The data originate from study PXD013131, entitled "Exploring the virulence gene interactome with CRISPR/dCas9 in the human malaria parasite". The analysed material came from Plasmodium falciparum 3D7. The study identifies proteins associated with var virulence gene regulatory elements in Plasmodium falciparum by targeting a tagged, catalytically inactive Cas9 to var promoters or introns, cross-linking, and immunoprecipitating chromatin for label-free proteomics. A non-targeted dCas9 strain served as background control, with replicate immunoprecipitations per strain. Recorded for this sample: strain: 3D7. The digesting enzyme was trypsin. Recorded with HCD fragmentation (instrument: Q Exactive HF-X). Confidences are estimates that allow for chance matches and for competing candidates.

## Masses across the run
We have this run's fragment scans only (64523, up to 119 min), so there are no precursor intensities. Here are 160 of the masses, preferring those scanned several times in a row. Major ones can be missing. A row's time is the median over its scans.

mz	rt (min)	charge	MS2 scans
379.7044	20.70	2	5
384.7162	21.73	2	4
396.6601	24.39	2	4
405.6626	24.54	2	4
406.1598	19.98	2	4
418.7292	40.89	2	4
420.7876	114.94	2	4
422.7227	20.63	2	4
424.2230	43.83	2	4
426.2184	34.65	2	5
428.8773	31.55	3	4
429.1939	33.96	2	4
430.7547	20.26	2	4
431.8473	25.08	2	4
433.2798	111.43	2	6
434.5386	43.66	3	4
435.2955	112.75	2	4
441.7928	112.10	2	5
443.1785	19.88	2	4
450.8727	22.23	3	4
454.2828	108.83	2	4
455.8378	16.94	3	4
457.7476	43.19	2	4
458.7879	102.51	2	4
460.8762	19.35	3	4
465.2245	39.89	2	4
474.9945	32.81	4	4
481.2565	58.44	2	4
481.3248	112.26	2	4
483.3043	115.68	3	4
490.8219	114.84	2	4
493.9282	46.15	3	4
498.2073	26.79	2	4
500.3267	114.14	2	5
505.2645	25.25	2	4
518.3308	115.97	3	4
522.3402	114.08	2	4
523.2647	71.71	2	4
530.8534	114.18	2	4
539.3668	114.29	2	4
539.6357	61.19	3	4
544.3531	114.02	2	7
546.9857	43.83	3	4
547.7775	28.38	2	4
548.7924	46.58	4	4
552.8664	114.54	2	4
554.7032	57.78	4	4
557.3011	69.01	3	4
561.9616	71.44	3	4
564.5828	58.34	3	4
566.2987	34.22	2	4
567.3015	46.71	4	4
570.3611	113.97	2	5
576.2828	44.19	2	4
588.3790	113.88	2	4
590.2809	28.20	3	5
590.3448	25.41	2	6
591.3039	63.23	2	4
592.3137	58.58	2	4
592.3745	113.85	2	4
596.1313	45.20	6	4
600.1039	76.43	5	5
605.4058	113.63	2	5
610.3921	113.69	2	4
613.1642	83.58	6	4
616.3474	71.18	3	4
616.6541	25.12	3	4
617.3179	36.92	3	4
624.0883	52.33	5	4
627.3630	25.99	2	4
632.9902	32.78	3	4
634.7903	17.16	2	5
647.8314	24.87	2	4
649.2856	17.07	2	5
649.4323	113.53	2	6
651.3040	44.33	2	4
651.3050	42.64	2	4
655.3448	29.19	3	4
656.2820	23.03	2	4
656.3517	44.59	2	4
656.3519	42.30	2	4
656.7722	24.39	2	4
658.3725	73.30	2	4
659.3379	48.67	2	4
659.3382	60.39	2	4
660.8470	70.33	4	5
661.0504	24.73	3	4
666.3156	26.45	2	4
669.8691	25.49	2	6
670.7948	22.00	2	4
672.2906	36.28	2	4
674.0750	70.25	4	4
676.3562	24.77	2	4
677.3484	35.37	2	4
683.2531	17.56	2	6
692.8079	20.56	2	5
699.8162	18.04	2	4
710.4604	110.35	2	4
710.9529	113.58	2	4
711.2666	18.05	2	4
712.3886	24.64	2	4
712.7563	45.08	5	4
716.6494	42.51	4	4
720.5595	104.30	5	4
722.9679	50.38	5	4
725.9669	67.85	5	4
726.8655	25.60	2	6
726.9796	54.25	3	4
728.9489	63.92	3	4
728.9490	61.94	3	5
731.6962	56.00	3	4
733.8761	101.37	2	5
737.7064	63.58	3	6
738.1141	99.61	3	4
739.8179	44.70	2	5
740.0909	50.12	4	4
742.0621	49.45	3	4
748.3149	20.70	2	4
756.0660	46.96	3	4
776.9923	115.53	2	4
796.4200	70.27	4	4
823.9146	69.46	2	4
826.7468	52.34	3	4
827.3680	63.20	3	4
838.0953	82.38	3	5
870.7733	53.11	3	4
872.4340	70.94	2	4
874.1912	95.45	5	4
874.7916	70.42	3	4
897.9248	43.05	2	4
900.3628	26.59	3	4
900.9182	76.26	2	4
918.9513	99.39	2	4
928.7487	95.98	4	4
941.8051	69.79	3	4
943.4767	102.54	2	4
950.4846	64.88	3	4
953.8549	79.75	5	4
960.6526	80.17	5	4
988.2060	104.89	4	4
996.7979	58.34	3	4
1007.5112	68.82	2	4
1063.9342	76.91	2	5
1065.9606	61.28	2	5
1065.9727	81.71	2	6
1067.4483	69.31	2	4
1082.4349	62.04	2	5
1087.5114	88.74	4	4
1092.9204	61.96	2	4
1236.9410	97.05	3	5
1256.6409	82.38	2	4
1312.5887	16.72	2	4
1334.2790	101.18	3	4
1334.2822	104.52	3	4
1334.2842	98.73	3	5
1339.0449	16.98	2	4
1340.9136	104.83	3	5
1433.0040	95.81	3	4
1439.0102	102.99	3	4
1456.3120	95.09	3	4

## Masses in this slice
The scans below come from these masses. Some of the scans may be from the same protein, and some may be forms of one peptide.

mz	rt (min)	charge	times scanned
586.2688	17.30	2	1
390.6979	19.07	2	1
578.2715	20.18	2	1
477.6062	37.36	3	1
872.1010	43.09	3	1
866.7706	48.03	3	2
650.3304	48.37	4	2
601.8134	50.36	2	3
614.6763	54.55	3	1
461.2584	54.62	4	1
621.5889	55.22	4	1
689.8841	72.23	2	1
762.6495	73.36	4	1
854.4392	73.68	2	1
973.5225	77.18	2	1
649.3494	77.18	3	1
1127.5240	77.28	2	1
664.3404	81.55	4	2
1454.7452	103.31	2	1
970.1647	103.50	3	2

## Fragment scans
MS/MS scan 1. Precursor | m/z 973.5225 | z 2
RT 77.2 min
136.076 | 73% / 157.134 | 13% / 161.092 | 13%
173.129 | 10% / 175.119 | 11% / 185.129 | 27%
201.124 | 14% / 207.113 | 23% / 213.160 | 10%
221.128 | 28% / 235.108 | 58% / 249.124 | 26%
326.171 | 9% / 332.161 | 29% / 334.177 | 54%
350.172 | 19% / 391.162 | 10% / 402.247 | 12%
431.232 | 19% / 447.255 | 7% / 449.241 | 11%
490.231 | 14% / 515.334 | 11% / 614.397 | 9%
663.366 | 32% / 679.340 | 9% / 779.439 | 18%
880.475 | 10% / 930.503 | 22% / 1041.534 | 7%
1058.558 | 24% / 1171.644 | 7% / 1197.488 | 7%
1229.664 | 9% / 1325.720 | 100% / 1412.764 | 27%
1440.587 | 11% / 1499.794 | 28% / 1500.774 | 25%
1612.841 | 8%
Peaks accounted for: y1 +R at 175.12, y3 +NI at 402.25, y4 +L at 515.33, y5 +V at 614.40, y8 +SND at 930.50, y9 +Q at 1058.56, y10 +I at 1171.64, y12 +PG at 1325.72, y12++ at 663.37, y13 +S at 1412.76, y14 +S at 1499.79, b2 +SF at 235.11, b3 +V at 334.18, b4 +L at 447.26, y9-NH3 at 1041.53, a2 at 207.11, internal LS-CO at 173.13, internal LS at 201.12, internal VL at 213.16
Possible identities:
#1 SFVLSSPGIQSNDVLNIR	very strong
From: Uncharacterized protein (PF3D7_0706500, C0H4L6)

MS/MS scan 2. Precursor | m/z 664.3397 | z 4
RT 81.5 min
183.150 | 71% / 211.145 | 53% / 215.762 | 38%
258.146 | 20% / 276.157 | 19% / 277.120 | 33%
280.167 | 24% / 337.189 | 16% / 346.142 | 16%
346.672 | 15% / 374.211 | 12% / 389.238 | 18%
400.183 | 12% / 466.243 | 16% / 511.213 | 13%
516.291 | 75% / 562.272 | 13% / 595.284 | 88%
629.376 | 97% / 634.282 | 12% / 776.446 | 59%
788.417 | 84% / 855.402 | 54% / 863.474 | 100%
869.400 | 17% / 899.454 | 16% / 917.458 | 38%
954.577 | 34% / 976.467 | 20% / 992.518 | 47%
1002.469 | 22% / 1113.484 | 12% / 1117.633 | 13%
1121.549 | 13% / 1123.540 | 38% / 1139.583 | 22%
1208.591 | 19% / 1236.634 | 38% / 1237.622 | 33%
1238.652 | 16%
Peaks accounted for: y2 +EK at 276.16, y3 +I at 389.24, y7 at 788.42, y8 +E at 917.46, y10 +GF at 1121.55, y11 +S at 1208.59, b6 at 634.28, b9 +KVD at 976.47, b10 +F at 1123.54, b10++ at 562.27, b11 +I at 1236.63, y2-H2O at 258.15, y8-H2O at 899.45, internal GDNL at 400.18
Possible identities:
#1 VGYQADKVDFIPISGFEGDNLIEK	strong
From: Elongation factor 1-alpha (PF3D7_1357000, Q8I0P6)
Further peaks fit a co-eluting peptide: THNLEPYFESFINNLR (3+), giving b4 at 466.24, y4 at 516.29, b5 at 595.28, y5 at 629.38, y6 at 776.45, b7 at 855.40, y7 at 863.47, y8 at 992.52, b8 at 1002.47, y9 at 1139.58

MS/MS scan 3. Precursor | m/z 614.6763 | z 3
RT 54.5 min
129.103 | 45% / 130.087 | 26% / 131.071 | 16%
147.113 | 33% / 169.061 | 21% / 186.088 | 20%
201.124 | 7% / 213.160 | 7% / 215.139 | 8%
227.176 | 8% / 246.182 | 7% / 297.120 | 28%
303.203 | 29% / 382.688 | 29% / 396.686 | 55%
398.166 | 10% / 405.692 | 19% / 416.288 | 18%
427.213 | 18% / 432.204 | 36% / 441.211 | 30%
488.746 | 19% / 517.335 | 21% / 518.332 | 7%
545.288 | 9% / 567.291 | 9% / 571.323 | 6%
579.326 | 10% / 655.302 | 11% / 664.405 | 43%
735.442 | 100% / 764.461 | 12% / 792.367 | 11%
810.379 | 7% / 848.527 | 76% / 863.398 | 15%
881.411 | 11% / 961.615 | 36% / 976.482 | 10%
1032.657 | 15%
Peaks accounted for: y1 +K at 147.11, y2 +V at 246.18, y3 +G at 303.20, y4 +L at 416.29, y5 +T at 517.34, y6 +F at 664.41, y7 +A at 735.44, y8 +L at 848.53, y9 +L at 961.62, y10 +A at 1032.66, b7 at 810.38, b7++ at 405.69, b8 +A at 881.41, b8++ at 441.21, y1-H2O at 129.10, y1-NH3 at 130.09, b2-H2O at 169.06, b3-H2O at 297.12, b4-H2O at 398.17, b6-H2O at 655.30, b7-H2O at 792.37, b7-H2O++ at 396.69, b8-H2O at 863.40, b8-H2O++ at 432.20, b9-H2O at 976.48, b9-H2O++ at 488.75, b10-H2O++ at 545.29, internal GQ at 186.09, internal TL at 215.14, internal LL at 227.18
Possible identities:
#1 EGQTKEHALLAFTLGVK	very strong
From: Elongation factor 1-alpha (PF3D7_1357000, Q8I0P6)

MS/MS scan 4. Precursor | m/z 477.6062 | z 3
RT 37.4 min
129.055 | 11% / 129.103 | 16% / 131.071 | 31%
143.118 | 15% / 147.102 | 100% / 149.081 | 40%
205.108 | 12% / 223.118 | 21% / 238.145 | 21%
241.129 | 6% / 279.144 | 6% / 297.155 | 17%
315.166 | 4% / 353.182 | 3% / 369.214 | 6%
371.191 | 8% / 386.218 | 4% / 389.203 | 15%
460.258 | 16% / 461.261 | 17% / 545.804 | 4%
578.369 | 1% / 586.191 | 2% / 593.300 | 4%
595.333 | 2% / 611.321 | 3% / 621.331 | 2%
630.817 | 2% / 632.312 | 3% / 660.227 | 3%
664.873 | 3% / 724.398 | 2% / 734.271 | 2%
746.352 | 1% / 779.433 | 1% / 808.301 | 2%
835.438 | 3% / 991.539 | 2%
Peaks accounted for: y5 at 593.30, y5++ at 297.16, y7 +NK at 835.44, y9 +GV at 991.54, y10++ +V at 545.80, y11++ +V at 595.33, y1-H2O at 129.10, y4-NH3++ at 223.12, b6-H2O at 578.37
Possible identities:
#1 QIVVGVNKMDTVK	strong
From: Elongation factor 1-alpha (PF3D7_1357000, Q8I0P6)

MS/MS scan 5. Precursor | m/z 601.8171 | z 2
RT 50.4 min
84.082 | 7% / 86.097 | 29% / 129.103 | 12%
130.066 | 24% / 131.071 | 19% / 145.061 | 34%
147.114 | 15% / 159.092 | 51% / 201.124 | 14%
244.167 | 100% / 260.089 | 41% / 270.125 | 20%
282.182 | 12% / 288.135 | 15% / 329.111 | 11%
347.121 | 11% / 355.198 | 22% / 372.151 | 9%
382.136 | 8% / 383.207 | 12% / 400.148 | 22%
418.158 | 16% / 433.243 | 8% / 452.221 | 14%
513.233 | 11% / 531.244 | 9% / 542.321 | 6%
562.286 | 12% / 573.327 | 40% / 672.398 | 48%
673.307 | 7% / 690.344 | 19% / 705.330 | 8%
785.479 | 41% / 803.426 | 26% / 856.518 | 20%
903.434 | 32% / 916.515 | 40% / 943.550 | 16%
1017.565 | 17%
Peaks accounted for: y1 +K at 147.11, y2 +P at 244.17, y5 +SLE at 573.33, y6 +V at 672.40, y7 +L at 785.48, y8 +A at 856.52, y9 +S at 943.55, b2 +SG at 145.06, b3 +D at 260.09, b4 +S at 347.12, b5 +A at 418.16, b6 +L at 531.24, y1-H2O at 129.10, y3-H2O at 355.20, b4-H2O at 329.11, b5-H2O at 400.15, b6-H2O at 513.23, internal SL at 201.12, K-NH3 immonium at 84.08, L/I immonium at 86.10
Possible identities:
#1 SGDSALVSLEPK	very strong
From: Elongation factor 1-alpha (PF3D7_1357000, Q8I0P6)

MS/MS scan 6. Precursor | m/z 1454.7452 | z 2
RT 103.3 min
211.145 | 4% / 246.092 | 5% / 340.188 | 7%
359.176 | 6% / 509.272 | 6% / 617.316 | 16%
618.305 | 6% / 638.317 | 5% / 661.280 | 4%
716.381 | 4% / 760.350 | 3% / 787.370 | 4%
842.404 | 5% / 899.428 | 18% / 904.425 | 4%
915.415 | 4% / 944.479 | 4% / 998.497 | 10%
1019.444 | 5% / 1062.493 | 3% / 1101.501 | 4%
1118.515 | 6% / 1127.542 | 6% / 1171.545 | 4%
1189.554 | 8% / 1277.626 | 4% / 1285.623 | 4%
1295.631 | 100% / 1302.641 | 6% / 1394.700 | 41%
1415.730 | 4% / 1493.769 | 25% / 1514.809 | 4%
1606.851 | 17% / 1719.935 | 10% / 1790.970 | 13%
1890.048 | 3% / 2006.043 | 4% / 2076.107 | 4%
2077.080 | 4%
Peaks accounted for: y5 at 509.27, y6 +E at 638.32, y8 +GF at 842.40, y9 +G at 899.43, y10 +V at 998.50, y11 +E at 1127.54, y13 +PA at 1295.63, y14 +V at 1394.70, y15 +V at 1493.77, y16 +L at 1606.85, y17 +L at 1719.94, y18 +A at 1790.97, y19 +V at 1890.05, y21 +AD at 2076.11, b2 +NM at 246.09, b3 +I at 359.18, b9 at 904.43, b10 +D at 1019.44, b11 +V at 1118.52, b12 +A at 1189.55, b13 +L at 1302.64, b14 +L at 1415.73, y13-H2O at 1277.63, b11-NH3 at 1101.50, b12-H2O at 1171.55, b13-NH3 at 1285.62
Possible identities:
#1 NMITGTSQADVALLVVPAEVGGFEGAFSK	very strong
From: Elongation factor 1-alpha (PF3D7_1357000, Q8I0P6)

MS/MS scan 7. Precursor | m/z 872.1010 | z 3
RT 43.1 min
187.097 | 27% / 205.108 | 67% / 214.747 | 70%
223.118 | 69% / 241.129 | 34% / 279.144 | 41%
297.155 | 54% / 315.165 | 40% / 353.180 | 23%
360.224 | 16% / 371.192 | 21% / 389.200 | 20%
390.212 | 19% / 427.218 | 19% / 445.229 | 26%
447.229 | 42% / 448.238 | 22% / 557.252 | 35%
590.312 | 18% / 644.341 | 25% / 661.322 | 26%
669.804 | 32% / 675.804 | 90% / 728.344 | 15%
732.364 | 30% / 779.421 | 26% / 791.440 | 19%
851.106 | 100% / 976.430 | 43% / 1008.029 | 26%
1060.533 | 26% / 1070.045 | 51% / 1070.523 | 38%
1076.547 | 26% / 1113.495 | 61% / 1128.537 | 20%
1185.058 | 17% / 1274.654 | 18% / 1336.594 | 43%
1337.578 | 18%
Peaks accounted for: y3 +NVK at 360.22, y7 at 791.44, y10 +PGD at 1060.53, y12++ +AR at 644.34, y18++ at 1008.03, y19++ +H at 1076.55, b6 at 728.34, b21++ at 1185.06, y8-NH3++ at 445.23
Possible identities:
#1 SVEM(+15.99)HKEVLEEARPGDNIGFNVK	strong
From: Elongation factor 1-alpha (PF3D7_1357000, Q8I0P6)

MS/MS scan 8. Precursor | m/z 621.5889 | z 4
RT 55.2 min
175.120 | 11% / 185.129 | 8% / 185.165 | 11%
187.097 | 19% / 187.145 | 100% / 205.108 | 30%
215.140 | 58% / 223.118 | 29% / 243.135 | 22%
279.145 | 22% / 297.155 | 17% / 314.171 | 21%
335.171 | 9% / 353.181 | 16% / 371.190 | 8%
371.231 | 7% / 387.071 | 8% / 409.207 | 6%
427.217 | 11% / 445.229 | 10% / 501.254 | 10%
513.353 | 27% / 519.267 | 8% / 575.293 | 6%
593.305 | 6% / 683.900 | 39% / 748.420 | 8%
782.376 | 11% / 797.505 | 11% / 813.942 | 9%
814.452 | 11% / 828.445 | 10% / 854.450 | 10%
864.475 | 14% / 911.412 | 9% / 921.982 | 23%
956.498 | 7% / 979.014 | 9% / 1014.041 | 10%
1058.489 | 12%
Peaks accounted for: y1 +R at 175.12, y4 +KPL at 513.35, y11++ at 683.90, y12++ +E at 748.42, y13++ +M at 813.94, y14++ +T at 864.48, y15++ +D at 921.98, y17++ +AL at 1014.04, b2 +TL at 215.14, a2 at 187.15, internal AL at 185.13, internal IE at 243.14, internal IEA at 314.17
Possible identities:
#1 TLIEALDTMEPPKRPYDKPLR	strong
From: Elongation factor 1-alpha (PF3D7_1357000, Q8I0P6)

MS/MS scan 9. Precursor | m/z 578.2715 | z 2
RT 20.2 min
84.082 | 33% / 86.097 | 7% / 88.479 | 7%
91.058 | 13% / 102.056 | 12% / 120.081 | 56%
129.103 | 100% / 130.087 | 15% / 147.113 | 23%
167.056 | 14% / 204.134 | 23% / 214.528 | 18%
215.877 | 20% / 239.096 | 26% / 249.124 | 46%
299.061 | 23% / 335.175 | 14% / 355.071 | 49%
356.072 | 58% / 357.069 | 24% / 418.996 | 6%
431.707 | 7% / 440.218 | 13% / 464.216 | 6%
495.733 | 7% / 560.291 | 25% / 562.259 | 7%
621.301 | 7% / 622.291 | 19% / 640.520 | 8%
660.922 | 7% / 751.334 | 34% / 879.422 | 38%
Peaks accounted for: y1 +K at 147.11, y2 +G at 204.13, y3 +M at 335.18, y4 +E at 464.22, y6 +SA at 622.29, y7 +E at 751.33, y8 +K at 879.42, y8++ at 440.22, y1-H2O at 129.10, y1-NH3 at 130.09, y8-NH3++ at 431.71, y9-H2O++ at 495.73, a2 at 249.12, K-NH3 immonium at 84.08, E immonium at 102.06, F immonium at 120.08
Possible identities:
#1 FEKESAEMGK	very strong
From: Elongation factor 1-alpha (PF3D7_1357000, Q8I0P6)

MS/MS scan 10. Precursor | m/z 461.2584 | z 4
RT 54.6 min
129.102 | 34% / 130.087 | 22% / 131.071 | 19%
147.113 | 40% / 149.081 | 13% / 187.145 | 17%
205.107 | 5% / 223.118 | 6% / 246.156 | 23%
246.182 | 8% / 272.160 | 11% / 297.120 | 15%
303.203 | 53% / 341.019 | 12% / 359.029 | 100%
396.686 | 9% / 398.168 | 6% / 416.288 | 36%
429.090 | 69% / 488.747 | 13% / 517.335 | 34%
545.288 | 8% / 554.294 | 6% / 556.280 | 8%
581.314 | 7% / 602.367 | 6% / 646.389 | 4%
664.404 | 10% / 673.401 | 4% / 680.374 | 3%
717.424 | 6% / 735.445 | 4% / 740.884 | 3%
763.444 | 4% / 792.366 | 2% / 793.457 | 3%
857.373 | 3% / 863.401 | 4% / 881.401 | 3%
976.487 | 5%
Same neutral mass as scan 3, in a different charge state and at about the same time. The peaks in common include that scan's y1, y2, y3, y4, y5, y6 and y7.
Peaks accounted for: y1 +K at 147.11, y2 +V at 246.18, y3 +G at 303.20, y4 +L at 416.29, y5 +T at 517.34, y6 +F at 664.40, y7 +A at 735.45, b10++ at 554.29, y1-H2O at 129.10, y1-NH3 at 130.09, y6-H2O at 646.39, y7-H2O at 717.42, b3-H2O at 297.12, b4-H2O at 398.17, b7-H2O at 792.37, b7-H2O++ at 396.69, b8-H2O at 863.40, b9-H2O at 976.49, b9-H2O++ at 488.75, b10-H2O++ at 545.29, internal TLG at 272.16
Possible identities:
#1 EGQTKEHALLAFTLGVK	very strong
From: Elongation factor 1-alpha (PF3D7_1357000, Q8I0P6)

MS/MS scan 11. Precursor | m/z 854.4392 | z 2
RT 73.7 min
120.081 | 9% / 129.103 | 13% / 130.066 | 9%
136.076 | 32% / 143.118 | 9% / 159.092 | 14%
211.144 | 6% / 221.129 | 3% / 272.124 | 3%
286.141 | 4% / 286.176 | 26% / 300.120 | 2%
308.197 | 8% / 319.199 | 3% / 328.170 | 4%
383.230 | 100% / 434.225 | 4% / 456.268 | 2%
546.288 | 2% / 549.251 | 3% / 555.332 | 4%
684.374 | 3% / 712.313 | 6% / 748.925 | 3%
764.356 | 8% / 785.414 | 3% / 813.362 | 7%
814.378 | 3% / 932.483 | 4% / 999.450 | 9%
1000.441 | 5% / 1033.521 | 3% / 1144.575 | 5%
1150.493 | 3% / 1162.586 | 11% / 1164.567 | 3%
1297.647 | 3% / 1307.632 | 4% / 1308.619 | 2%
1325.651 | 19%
Peaks accounted for: y3 +PLG at 286.18, y4 +P at 383.23, y5 +Y at 546.29, b4 at 456.27, b5 +V at 555.33, b6 +E at 684.37, b7 +T at 785.41, b8 +F at 932.48, b9 +T at 1033.52, b10 +E at 1162.59, b11 +Y at 1325.65, b10-H2O at 1144.58, b11-H2O at 1307.63, b11-NH3 at 1308.62, a11 at 1297.65, internal PL at 211.14, internal PPL at 308.20, internal PMV at 328.17, F immonium at 120.08, Y immonium at 136.08
Possible identities:
#1 KPMVVETFTEYPPLG	very strong
From: Elongation factor 1-alpha (PF3D7_1357000, Q8I0P6)

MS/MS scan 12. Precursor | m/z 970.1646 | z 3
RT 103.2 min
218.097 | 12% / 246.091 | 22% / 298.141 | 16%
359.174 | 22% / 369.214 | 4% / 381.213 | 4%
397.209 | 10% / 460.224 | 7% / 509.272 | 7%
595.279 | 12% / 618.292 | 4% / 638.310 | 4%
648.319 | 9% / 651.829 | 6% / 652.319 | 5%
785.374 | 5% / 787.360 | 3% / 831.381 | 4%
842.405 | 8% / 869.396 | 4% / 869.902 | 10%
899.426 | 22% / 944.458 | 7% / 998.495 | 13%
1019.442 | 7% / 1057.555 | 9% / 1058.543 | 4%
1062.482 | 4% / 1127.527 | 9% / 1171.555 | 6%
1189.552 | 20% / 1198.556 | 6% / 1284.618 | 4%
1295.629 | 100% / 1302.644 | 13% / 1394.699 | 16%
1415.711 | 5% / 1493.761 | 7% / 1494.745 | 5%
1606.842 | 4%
The same neutral mass as scan 6, in a different charge state and at about the same time. Recurring here: scan 6's y8, y9, y10, y11, y13, y14, y15 and y16.
Peaks accounted for: y3 +FSK at 381.21, y5 +GA at 509.27, y6 +E at 638.31, y7 +F at 785.37, y8 +G at 842.41, y9 +G at 899.43, y10 +V at 998.50, y11 +E at 1127.53, y13 +PA at 1295.63, y13++ at 648.32, y14 +V at 1394.70, y15 +V at 1493.76, y16 +L at 1606.84, b2 +NM at 246.09, b3 +I at 359.17, b4 +T at 460.22, b6 +GT at 618.29, b10 at 1019.44, b12 +VA at 1189.55, b13 +L at 1302.64, b14 +L at 1415.71, b12-H2O at 1171.56, b13-H2O at 1284.62, a2 at 218.10, internal PAE at 298.14, internal VPAE at 397.21
Possible identities:
#1 NMITGTSQADVALLVVPAEVGGFEGAFSK	very strong
From: Elongation factor 1-alpha (PF3D7_1357000, Q8I0P6)

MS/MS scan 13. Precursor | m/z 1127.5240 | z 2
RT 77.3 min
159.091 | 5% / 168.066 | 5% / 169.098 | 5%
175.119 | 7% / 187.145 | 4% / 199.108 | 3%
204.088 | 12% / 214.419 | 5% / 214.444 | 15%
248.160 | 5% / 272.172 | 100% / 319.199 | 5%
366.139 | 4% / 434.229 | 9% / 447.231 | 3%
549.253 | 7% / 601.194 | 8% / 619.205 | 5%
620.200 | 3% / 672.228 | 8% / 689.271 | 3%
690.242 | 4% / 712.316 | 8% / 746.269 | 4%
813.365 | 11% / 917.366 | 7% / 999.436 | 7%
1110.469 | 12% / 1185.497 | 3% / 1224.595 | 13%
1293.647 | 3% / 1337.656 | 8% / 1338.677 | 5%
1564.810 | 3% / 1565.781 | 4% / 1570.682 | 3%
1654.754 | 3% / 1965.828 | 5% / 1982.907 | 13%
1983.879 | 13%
Peaks accounted for: y1 +R at 175.12, y2 +P at 272.17, y11 at 1224.60, y14 +NII at 1564.81, b5 at 619.21, b6 +A at 690.24, b8 +NI at 917.37, b5-H2O at 601.19, b6-H2O at 672.23
Possible identities:
#1 (+42.01)-MDDNTANIIGSHDNILTDPR	strong
From: 26S proteasome regulatory subunit p55, putative (PF3D7_1017900, Q8IJM0)

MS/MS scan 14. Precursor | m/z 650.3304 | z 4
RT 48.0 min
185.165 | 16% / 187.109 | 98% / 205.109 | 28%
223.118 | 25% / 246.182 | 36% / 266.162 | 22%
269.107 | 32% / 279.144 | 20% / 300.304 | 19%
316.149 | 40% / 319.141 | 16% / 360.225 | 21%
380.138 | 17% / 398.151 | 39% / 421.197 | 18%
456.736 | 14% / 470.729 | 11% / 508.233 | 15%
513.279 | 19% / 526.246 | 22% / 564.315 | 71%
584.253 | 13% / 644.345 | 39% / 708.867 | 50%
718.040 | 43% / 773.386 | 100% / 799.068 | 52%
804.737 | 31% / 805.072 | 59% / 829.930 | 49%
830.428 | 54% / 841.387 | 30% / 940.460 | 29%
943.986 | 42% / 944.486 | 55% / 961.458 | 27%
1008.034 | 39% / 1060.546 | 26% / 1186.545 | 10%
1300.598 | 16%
Compared with scan 7, this peptide measures about 15.99 Da lighter. Recurring here: scan 7's y3, y10, y12++ and y18++.
Peaks accounted for: y2 +VK at 246.18, y3 +N at 360.23, y5 +GF at 564.32, y10 at 1060.55, y12++ +AR at 644.35, y13++ +E at 708.87, y14++ +E at 773.39, y15++ +L at 829.93, y17++ +EV at 943.99, y18++ +K at 1008.03, y19+++ +H at 718.04, y21+++ +EM at 804.74, b2 +SV at 187.11, b3 +E at 316.15, b5 +MH at 584.25, b7 +KE at 841.39, b7++ at 421.20, b8 +V at 940.46, b8++ at 470.73, b17++ at 961.46, internal HK at 266.16, internal MH at 269.11, internal GFN at 319.14, internal EMH-H2O at 380.14, internal EMH at 398.15, internal EMHK at 526.25, y21+++ isotope at 805.07, y15++ isotope at 830.43, y17++ isotope at 944.49
Possible identities:
#1 SVEMHKEVLEEARPGDNIGFNVK	very strong
From: Elongation factor 1-alpha (PF3D7_1357000, Q8I0P6)

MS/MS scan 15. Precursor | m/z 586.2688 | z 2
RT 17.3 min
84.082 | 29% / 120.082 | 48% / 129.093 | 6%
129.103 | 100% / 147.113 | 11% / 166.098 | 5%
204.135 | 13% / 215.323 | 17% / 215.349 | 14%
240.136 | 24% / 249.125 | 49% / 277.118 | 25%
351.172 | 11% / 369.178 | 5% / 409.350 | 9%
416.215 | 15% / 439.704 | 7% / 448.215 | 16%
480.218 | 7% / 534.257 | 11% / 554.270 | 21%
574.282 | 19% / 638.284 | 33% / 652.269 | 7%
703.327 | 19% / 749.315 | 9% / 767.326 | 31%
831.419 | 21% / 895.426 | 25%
Against scan 9, the neutral mass is about 15.99 Da heavier. The peaks in common include scan 9's y1 and y2. Moved by the same mass: scan 9's y3 to 351.17, y4 to 480.22, y6 to 638.28, y7 to 767.33, y8 to 895.43.
Peaks accounted for: y1 +K at 147.11, y2 +G at 204.14, y3 +M(+15.99) at 351.17, y4 +E at 480.22, y6 +SA at 638.28, y7 +E at 767.33, y8 +K at 895.43, y8++ at 448.22, b2 +FE at 277.12, b4 +KE at 534.26, y1-H2O at 129.10, y4-CH4SO at 416.22, y6-CH4SO at 574.28, y7-CH4SO at 703.33, y7-H2O at 749.32, y8-CH4SO at 831.42, y8-NH3++ at 439.70, a2 at 249.13, precursor-CH4SO++ at 554.27, K-NH3 immonium at 84.08, F immonium at 120.08
Possible identities:
#1 FEKESAEM(+15.99)GK	very strong
From: Elongation factor 1-alpha (PF3D7_1357000, Q8I0P6)

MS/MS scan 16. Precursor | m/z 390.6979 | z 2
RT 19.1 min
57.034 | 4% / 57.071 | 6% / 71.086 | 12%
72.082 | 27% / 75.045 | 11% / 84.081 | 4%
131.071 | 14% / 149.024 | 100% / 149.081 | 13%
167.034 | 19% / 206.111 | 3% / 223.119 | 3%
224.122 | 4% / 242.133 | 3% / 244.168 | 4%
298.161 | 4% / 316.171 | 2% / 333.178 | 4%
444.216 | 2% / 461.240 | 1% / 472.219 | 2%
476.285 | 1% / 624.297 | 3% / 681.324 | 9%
Peaks accounted for: y3 +ADK at 333.18, y4 +Q at 461.24, y5 +Y at 624.30, y6 +G at 681.32, y4-NH3 at 444.22, V immonium at 72.08, K-NH3 immonium at 84.08
Possible identities:
#1 VGYQADK	very strong
From: Elongation factor 1-alpha (PF3D7_1357000, Q8I0P6)

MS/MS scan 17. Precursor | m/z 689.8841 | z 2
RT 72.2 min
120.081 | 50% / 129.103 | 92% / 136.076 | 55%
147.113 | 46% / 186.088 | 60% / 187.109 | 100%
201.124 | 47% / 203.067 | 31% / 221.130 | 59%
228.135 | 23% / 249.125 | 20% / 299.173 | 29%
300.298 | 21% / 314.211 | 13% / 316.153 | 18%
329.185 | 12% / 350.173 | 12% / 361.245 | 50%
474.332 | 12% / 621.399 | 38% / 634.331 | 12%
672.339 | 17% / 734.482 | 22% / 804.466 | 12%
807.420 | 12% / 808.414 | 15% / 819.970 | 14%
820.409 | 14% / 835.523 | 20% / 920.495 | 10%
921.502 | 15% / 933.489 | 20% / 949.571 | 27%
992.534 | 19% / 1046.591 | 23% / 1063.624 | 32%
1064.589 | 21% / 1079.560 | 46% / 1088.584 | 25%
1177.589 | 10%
Peaks accounted for: y1 +K at 147.11, y3 +TL at 361.25, y4 +I at 474.33, y5 +F at 621.40, y6 +I at 734.48, y7 +T at 835.52, y8 +N at 949.57, y9 +N at 1063.62, b2 +SD at 203.07, b3 +I at 316.15, y1-H2O at 129.10, y9-NH3 at 1046.59, internal NTI at 329.19, F immonium at 120.08
Possible identities:
#1 SDINNTIFITLK	very strong
From: Uncharacterized protein (PF3D7_0706500, C0H4L6)

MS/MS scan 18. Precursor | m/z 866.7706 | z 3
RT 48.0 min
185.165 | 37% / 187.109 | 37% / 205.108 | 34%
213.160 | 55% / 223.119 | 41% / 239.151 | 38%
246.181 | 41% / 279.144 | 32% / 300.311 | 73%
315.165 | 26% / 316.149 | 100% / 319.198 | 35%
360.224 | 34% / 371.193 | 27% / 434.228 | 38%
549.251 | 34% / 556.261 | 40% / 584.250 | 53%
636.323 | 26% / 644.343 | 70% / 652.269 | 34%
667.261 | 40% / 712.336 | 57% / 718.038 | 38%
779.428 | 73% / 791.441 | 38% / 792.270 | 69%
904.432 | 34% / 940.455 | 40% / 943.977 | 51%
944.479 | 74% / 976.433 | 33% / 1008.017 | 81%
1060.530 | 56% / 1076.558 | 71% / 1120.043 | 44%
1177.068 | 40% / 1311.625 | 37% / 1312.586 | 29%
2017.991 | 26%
Same neutral mass as scan 14, at another charge and at about the same time. Shared peaks include that scan's b5, b8, y2, y3, y10, y12++, y17++ and y18++.
Peaks accounted for: y2 +VK at 246.18, y3 +N at 360.22, y7 at 791.44, y10 +PGD at 1060.53, y12++ +AR at 644.34, y17++ at 943.98, y18++ +K at 1008.02, y19++ +H at 1076.56, b2 +SV at 187.11, b3 +E at 316.15, b5 +MH at 584.25, b6 +K at 712.34, b8 +EV at 940.46, b11 +LEE at 1311.63, b16++ at 904.43, b20++ at 1120.04, b21++ +N at 1177.07, internal VL-CO at 185.17, internal VL at 213.16, y17++ isotope at 944.48
Possible identities:
#1 SVEMHKEVLEEARPGDNIGFNVK	very strong
From: Elongation factor 1-alpha (PF3D7_1357000, Q8I0P6)

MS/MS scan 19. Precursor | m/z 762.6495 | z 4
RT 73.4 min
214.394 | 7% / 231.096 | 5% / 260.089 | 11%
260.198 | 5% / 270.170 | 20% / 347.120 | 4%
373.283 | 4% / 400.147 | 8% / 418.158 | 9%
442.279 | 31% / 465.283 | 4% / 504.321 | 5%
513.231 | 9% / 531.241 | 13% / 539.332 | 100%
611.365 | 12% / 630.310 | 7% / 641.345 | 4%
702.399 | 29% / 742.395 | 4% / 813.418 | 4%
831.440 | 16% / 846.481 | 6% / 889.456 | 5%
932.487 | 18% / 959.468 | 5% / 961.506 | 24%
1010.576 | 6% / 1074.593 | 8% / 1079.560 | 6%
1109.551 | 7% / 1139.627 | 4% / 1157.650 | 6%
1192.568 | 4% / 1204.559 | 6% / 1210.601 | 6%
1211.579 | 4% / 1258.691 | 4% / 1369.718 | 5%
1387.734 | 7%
Compared with scan 5, the neutral mass is about 1844.95 Da heavier. The peaks in common include scan 5's b3, b4, b5 and b6.
Peaks accounted for: y4 at 442.28, y5 +P at 539.33, y5++ at 270.17, y6 +Y at 702.40, y7 +E at 831.44, y8 +T at 932.49, y9 +F at 1079.56, b3 +SGD at 260.09, b4 +S at 347.12, b5 +A at 418.16, b6 +L at 531.24, b7 +V at 630.31, b10 +SLE at 959.47, b5-H2O at 400.15, b6-H2O at 513.23
Possible identities:
#1 SGDSALVSLEPKKPMVVETFTEYPPLGR	strong
From: Elongation factor 1-alpha (PF3D7_1357000, Q8I0P6)
Further peaks fit a co-eluting peptide: RIGNAVPGDSIGEEFTGYVFR (3+), giving b6 at 611.37, y5 at 641.35, y6 at 742.40, y7 at 889.46

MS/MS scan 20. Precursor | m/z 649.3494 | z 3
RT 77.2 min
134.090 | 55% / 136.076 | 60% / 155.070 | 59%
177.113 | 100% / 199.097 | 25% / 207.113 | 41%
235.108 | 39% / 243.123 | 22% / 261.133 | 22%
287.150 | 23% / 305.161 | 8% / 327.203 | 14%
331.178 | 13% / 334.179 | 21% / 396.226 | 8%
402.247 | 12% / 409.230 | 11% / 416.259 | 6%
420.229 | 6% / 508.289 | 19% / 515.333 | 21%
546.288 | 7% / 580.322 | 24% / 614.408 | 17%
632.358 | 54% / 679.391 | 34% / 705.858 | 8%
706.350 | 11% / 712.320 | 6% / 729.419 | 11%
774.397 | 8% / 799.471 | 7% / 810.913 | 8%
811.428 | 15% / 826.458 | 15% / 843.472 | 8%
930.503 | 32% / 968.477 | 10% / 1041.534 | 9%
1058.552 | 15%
Same neutral mass as scan 1, at another charge and at about the same time. Recurring here: scan 1's b2, b3, y3, y4, y5, y8 and y9.
Peaks accounted for: y3 +NIR at 402.25, y4 +L at 515.33, y5 +V at 614.41, y6 +D at 729.42, y7 +N at 843.47, y8 +S at 930.50, y9 +Q at 1058.55, b2 +SF at 235.11, b3 +V at 334.18, y9-NH3 at 1041.53, a2 at 207.11, internal VLN at 327.20, internal PGIQ at 396.23
Possible identities:
#1 SFVLSSPGIQSNDVLNIR	very strong
From: Uncharacterized protein (PF3D7_0706500, C0H4L6)

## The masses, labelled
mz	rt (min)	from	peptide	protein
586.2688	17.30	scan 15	FEKESAEM(+15.99)GK	Elongation factor 1-alpha (Q8I0P6)
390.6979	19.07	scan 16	VGYQADK	Elongation factor 1-alpha (Q8I0P6)
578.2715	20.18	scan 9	FEKESAEMGK	Elongation factor 1-alpha (Q8I0P6)
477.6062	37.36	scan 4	QIVVGVNKMDTVK	Elongation factor 1-alpha (Q8I0P6)
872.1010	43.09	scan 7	SVEM(+15.99)HKEVLEEARPGDNIGFNVK	Elongation factor 1-alpha (Q8I0P6)
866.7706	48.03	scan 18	SVEMHKEVLEEARPGDNIGFNVK	Elongation factor 1-alpha (Q8I0P6)
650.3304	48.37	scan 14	SVEMHKEVLEEARPGDNIGFNVK	Elongation factor 1-alpha (Q8I0P6)
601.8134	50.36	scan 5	SGDSALVSLEPK	Elongation factor 1-alpha (Q8I0P6)
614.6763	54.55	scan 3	EGQTKEHALLAFTLGVK	Elongation factor 1-alpha (Q8I0P6)
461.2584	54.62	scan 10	EGQTKEHALLAFTLGVK	Elongation factor 1-alpha (Q8I0P6)
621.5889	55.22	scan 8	TLIEALDTMEPPKRPYDKPLR	Elongation factor 1-alpha (Q8I0P6)
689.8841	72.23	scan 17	SDINNTIFITLK	Uncharacterized protein (C0H4L6)
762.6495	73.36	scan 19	SGDSALVSLEPKKPMVVETFTEYPPLGR	Elongation factor 1-alpha (Q8I0P6)
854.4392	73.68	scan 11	KPMVVETFTEYPPLG	Elongation factor 1-alpha (Q8I0P6)
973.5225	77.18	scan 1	SFVLSSPGIQSNDVLNIR	Uncharacterized protein (C0H4L6)
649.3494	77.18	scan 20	SFVLSSPGIQSNDVLNIR	Uncharacterized protein (C0H4L6)
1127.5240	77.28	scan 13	(+42.01)-MDDNTANIIGSHDNILTDPR	26S proteasome regulatory subunit p55, putative (Q8IJM0)
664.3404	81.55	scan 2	VGYQADKVDFIPISGFEGDNLIEK	Elongation factor 1-alpha (Q8I0P6)
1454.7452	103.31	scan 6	NMITGTSQADVALLVVPAEVGGFEGAFSK	Elongation factor 1-alpha (Q8I0P6)
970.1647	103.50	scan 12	NMITGTSQADVALLVVPAEVGGFEGAFSK	Elongation factor 1-alpha (Q8I0P6)

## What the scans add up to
- Scans 1, 17 and 20: 2 peptides of Uncharacterized protein (PF3D7_0706500, C0H4L6). These scans cover residues 937-966 of its 1706 residues.
- Scans 2, 3, 4, 5, 6, 7, 8, 9, 10, 11, 12, 14, 15, 16, 18 and 19: 11 peptides of Elongation factor 1-alpha (PF3D7_1357000, Q8I0P6). These scans cover residues 42-51, 101-159, 179-202, 213-233, 277-299 and 382-409 of its 443 residues.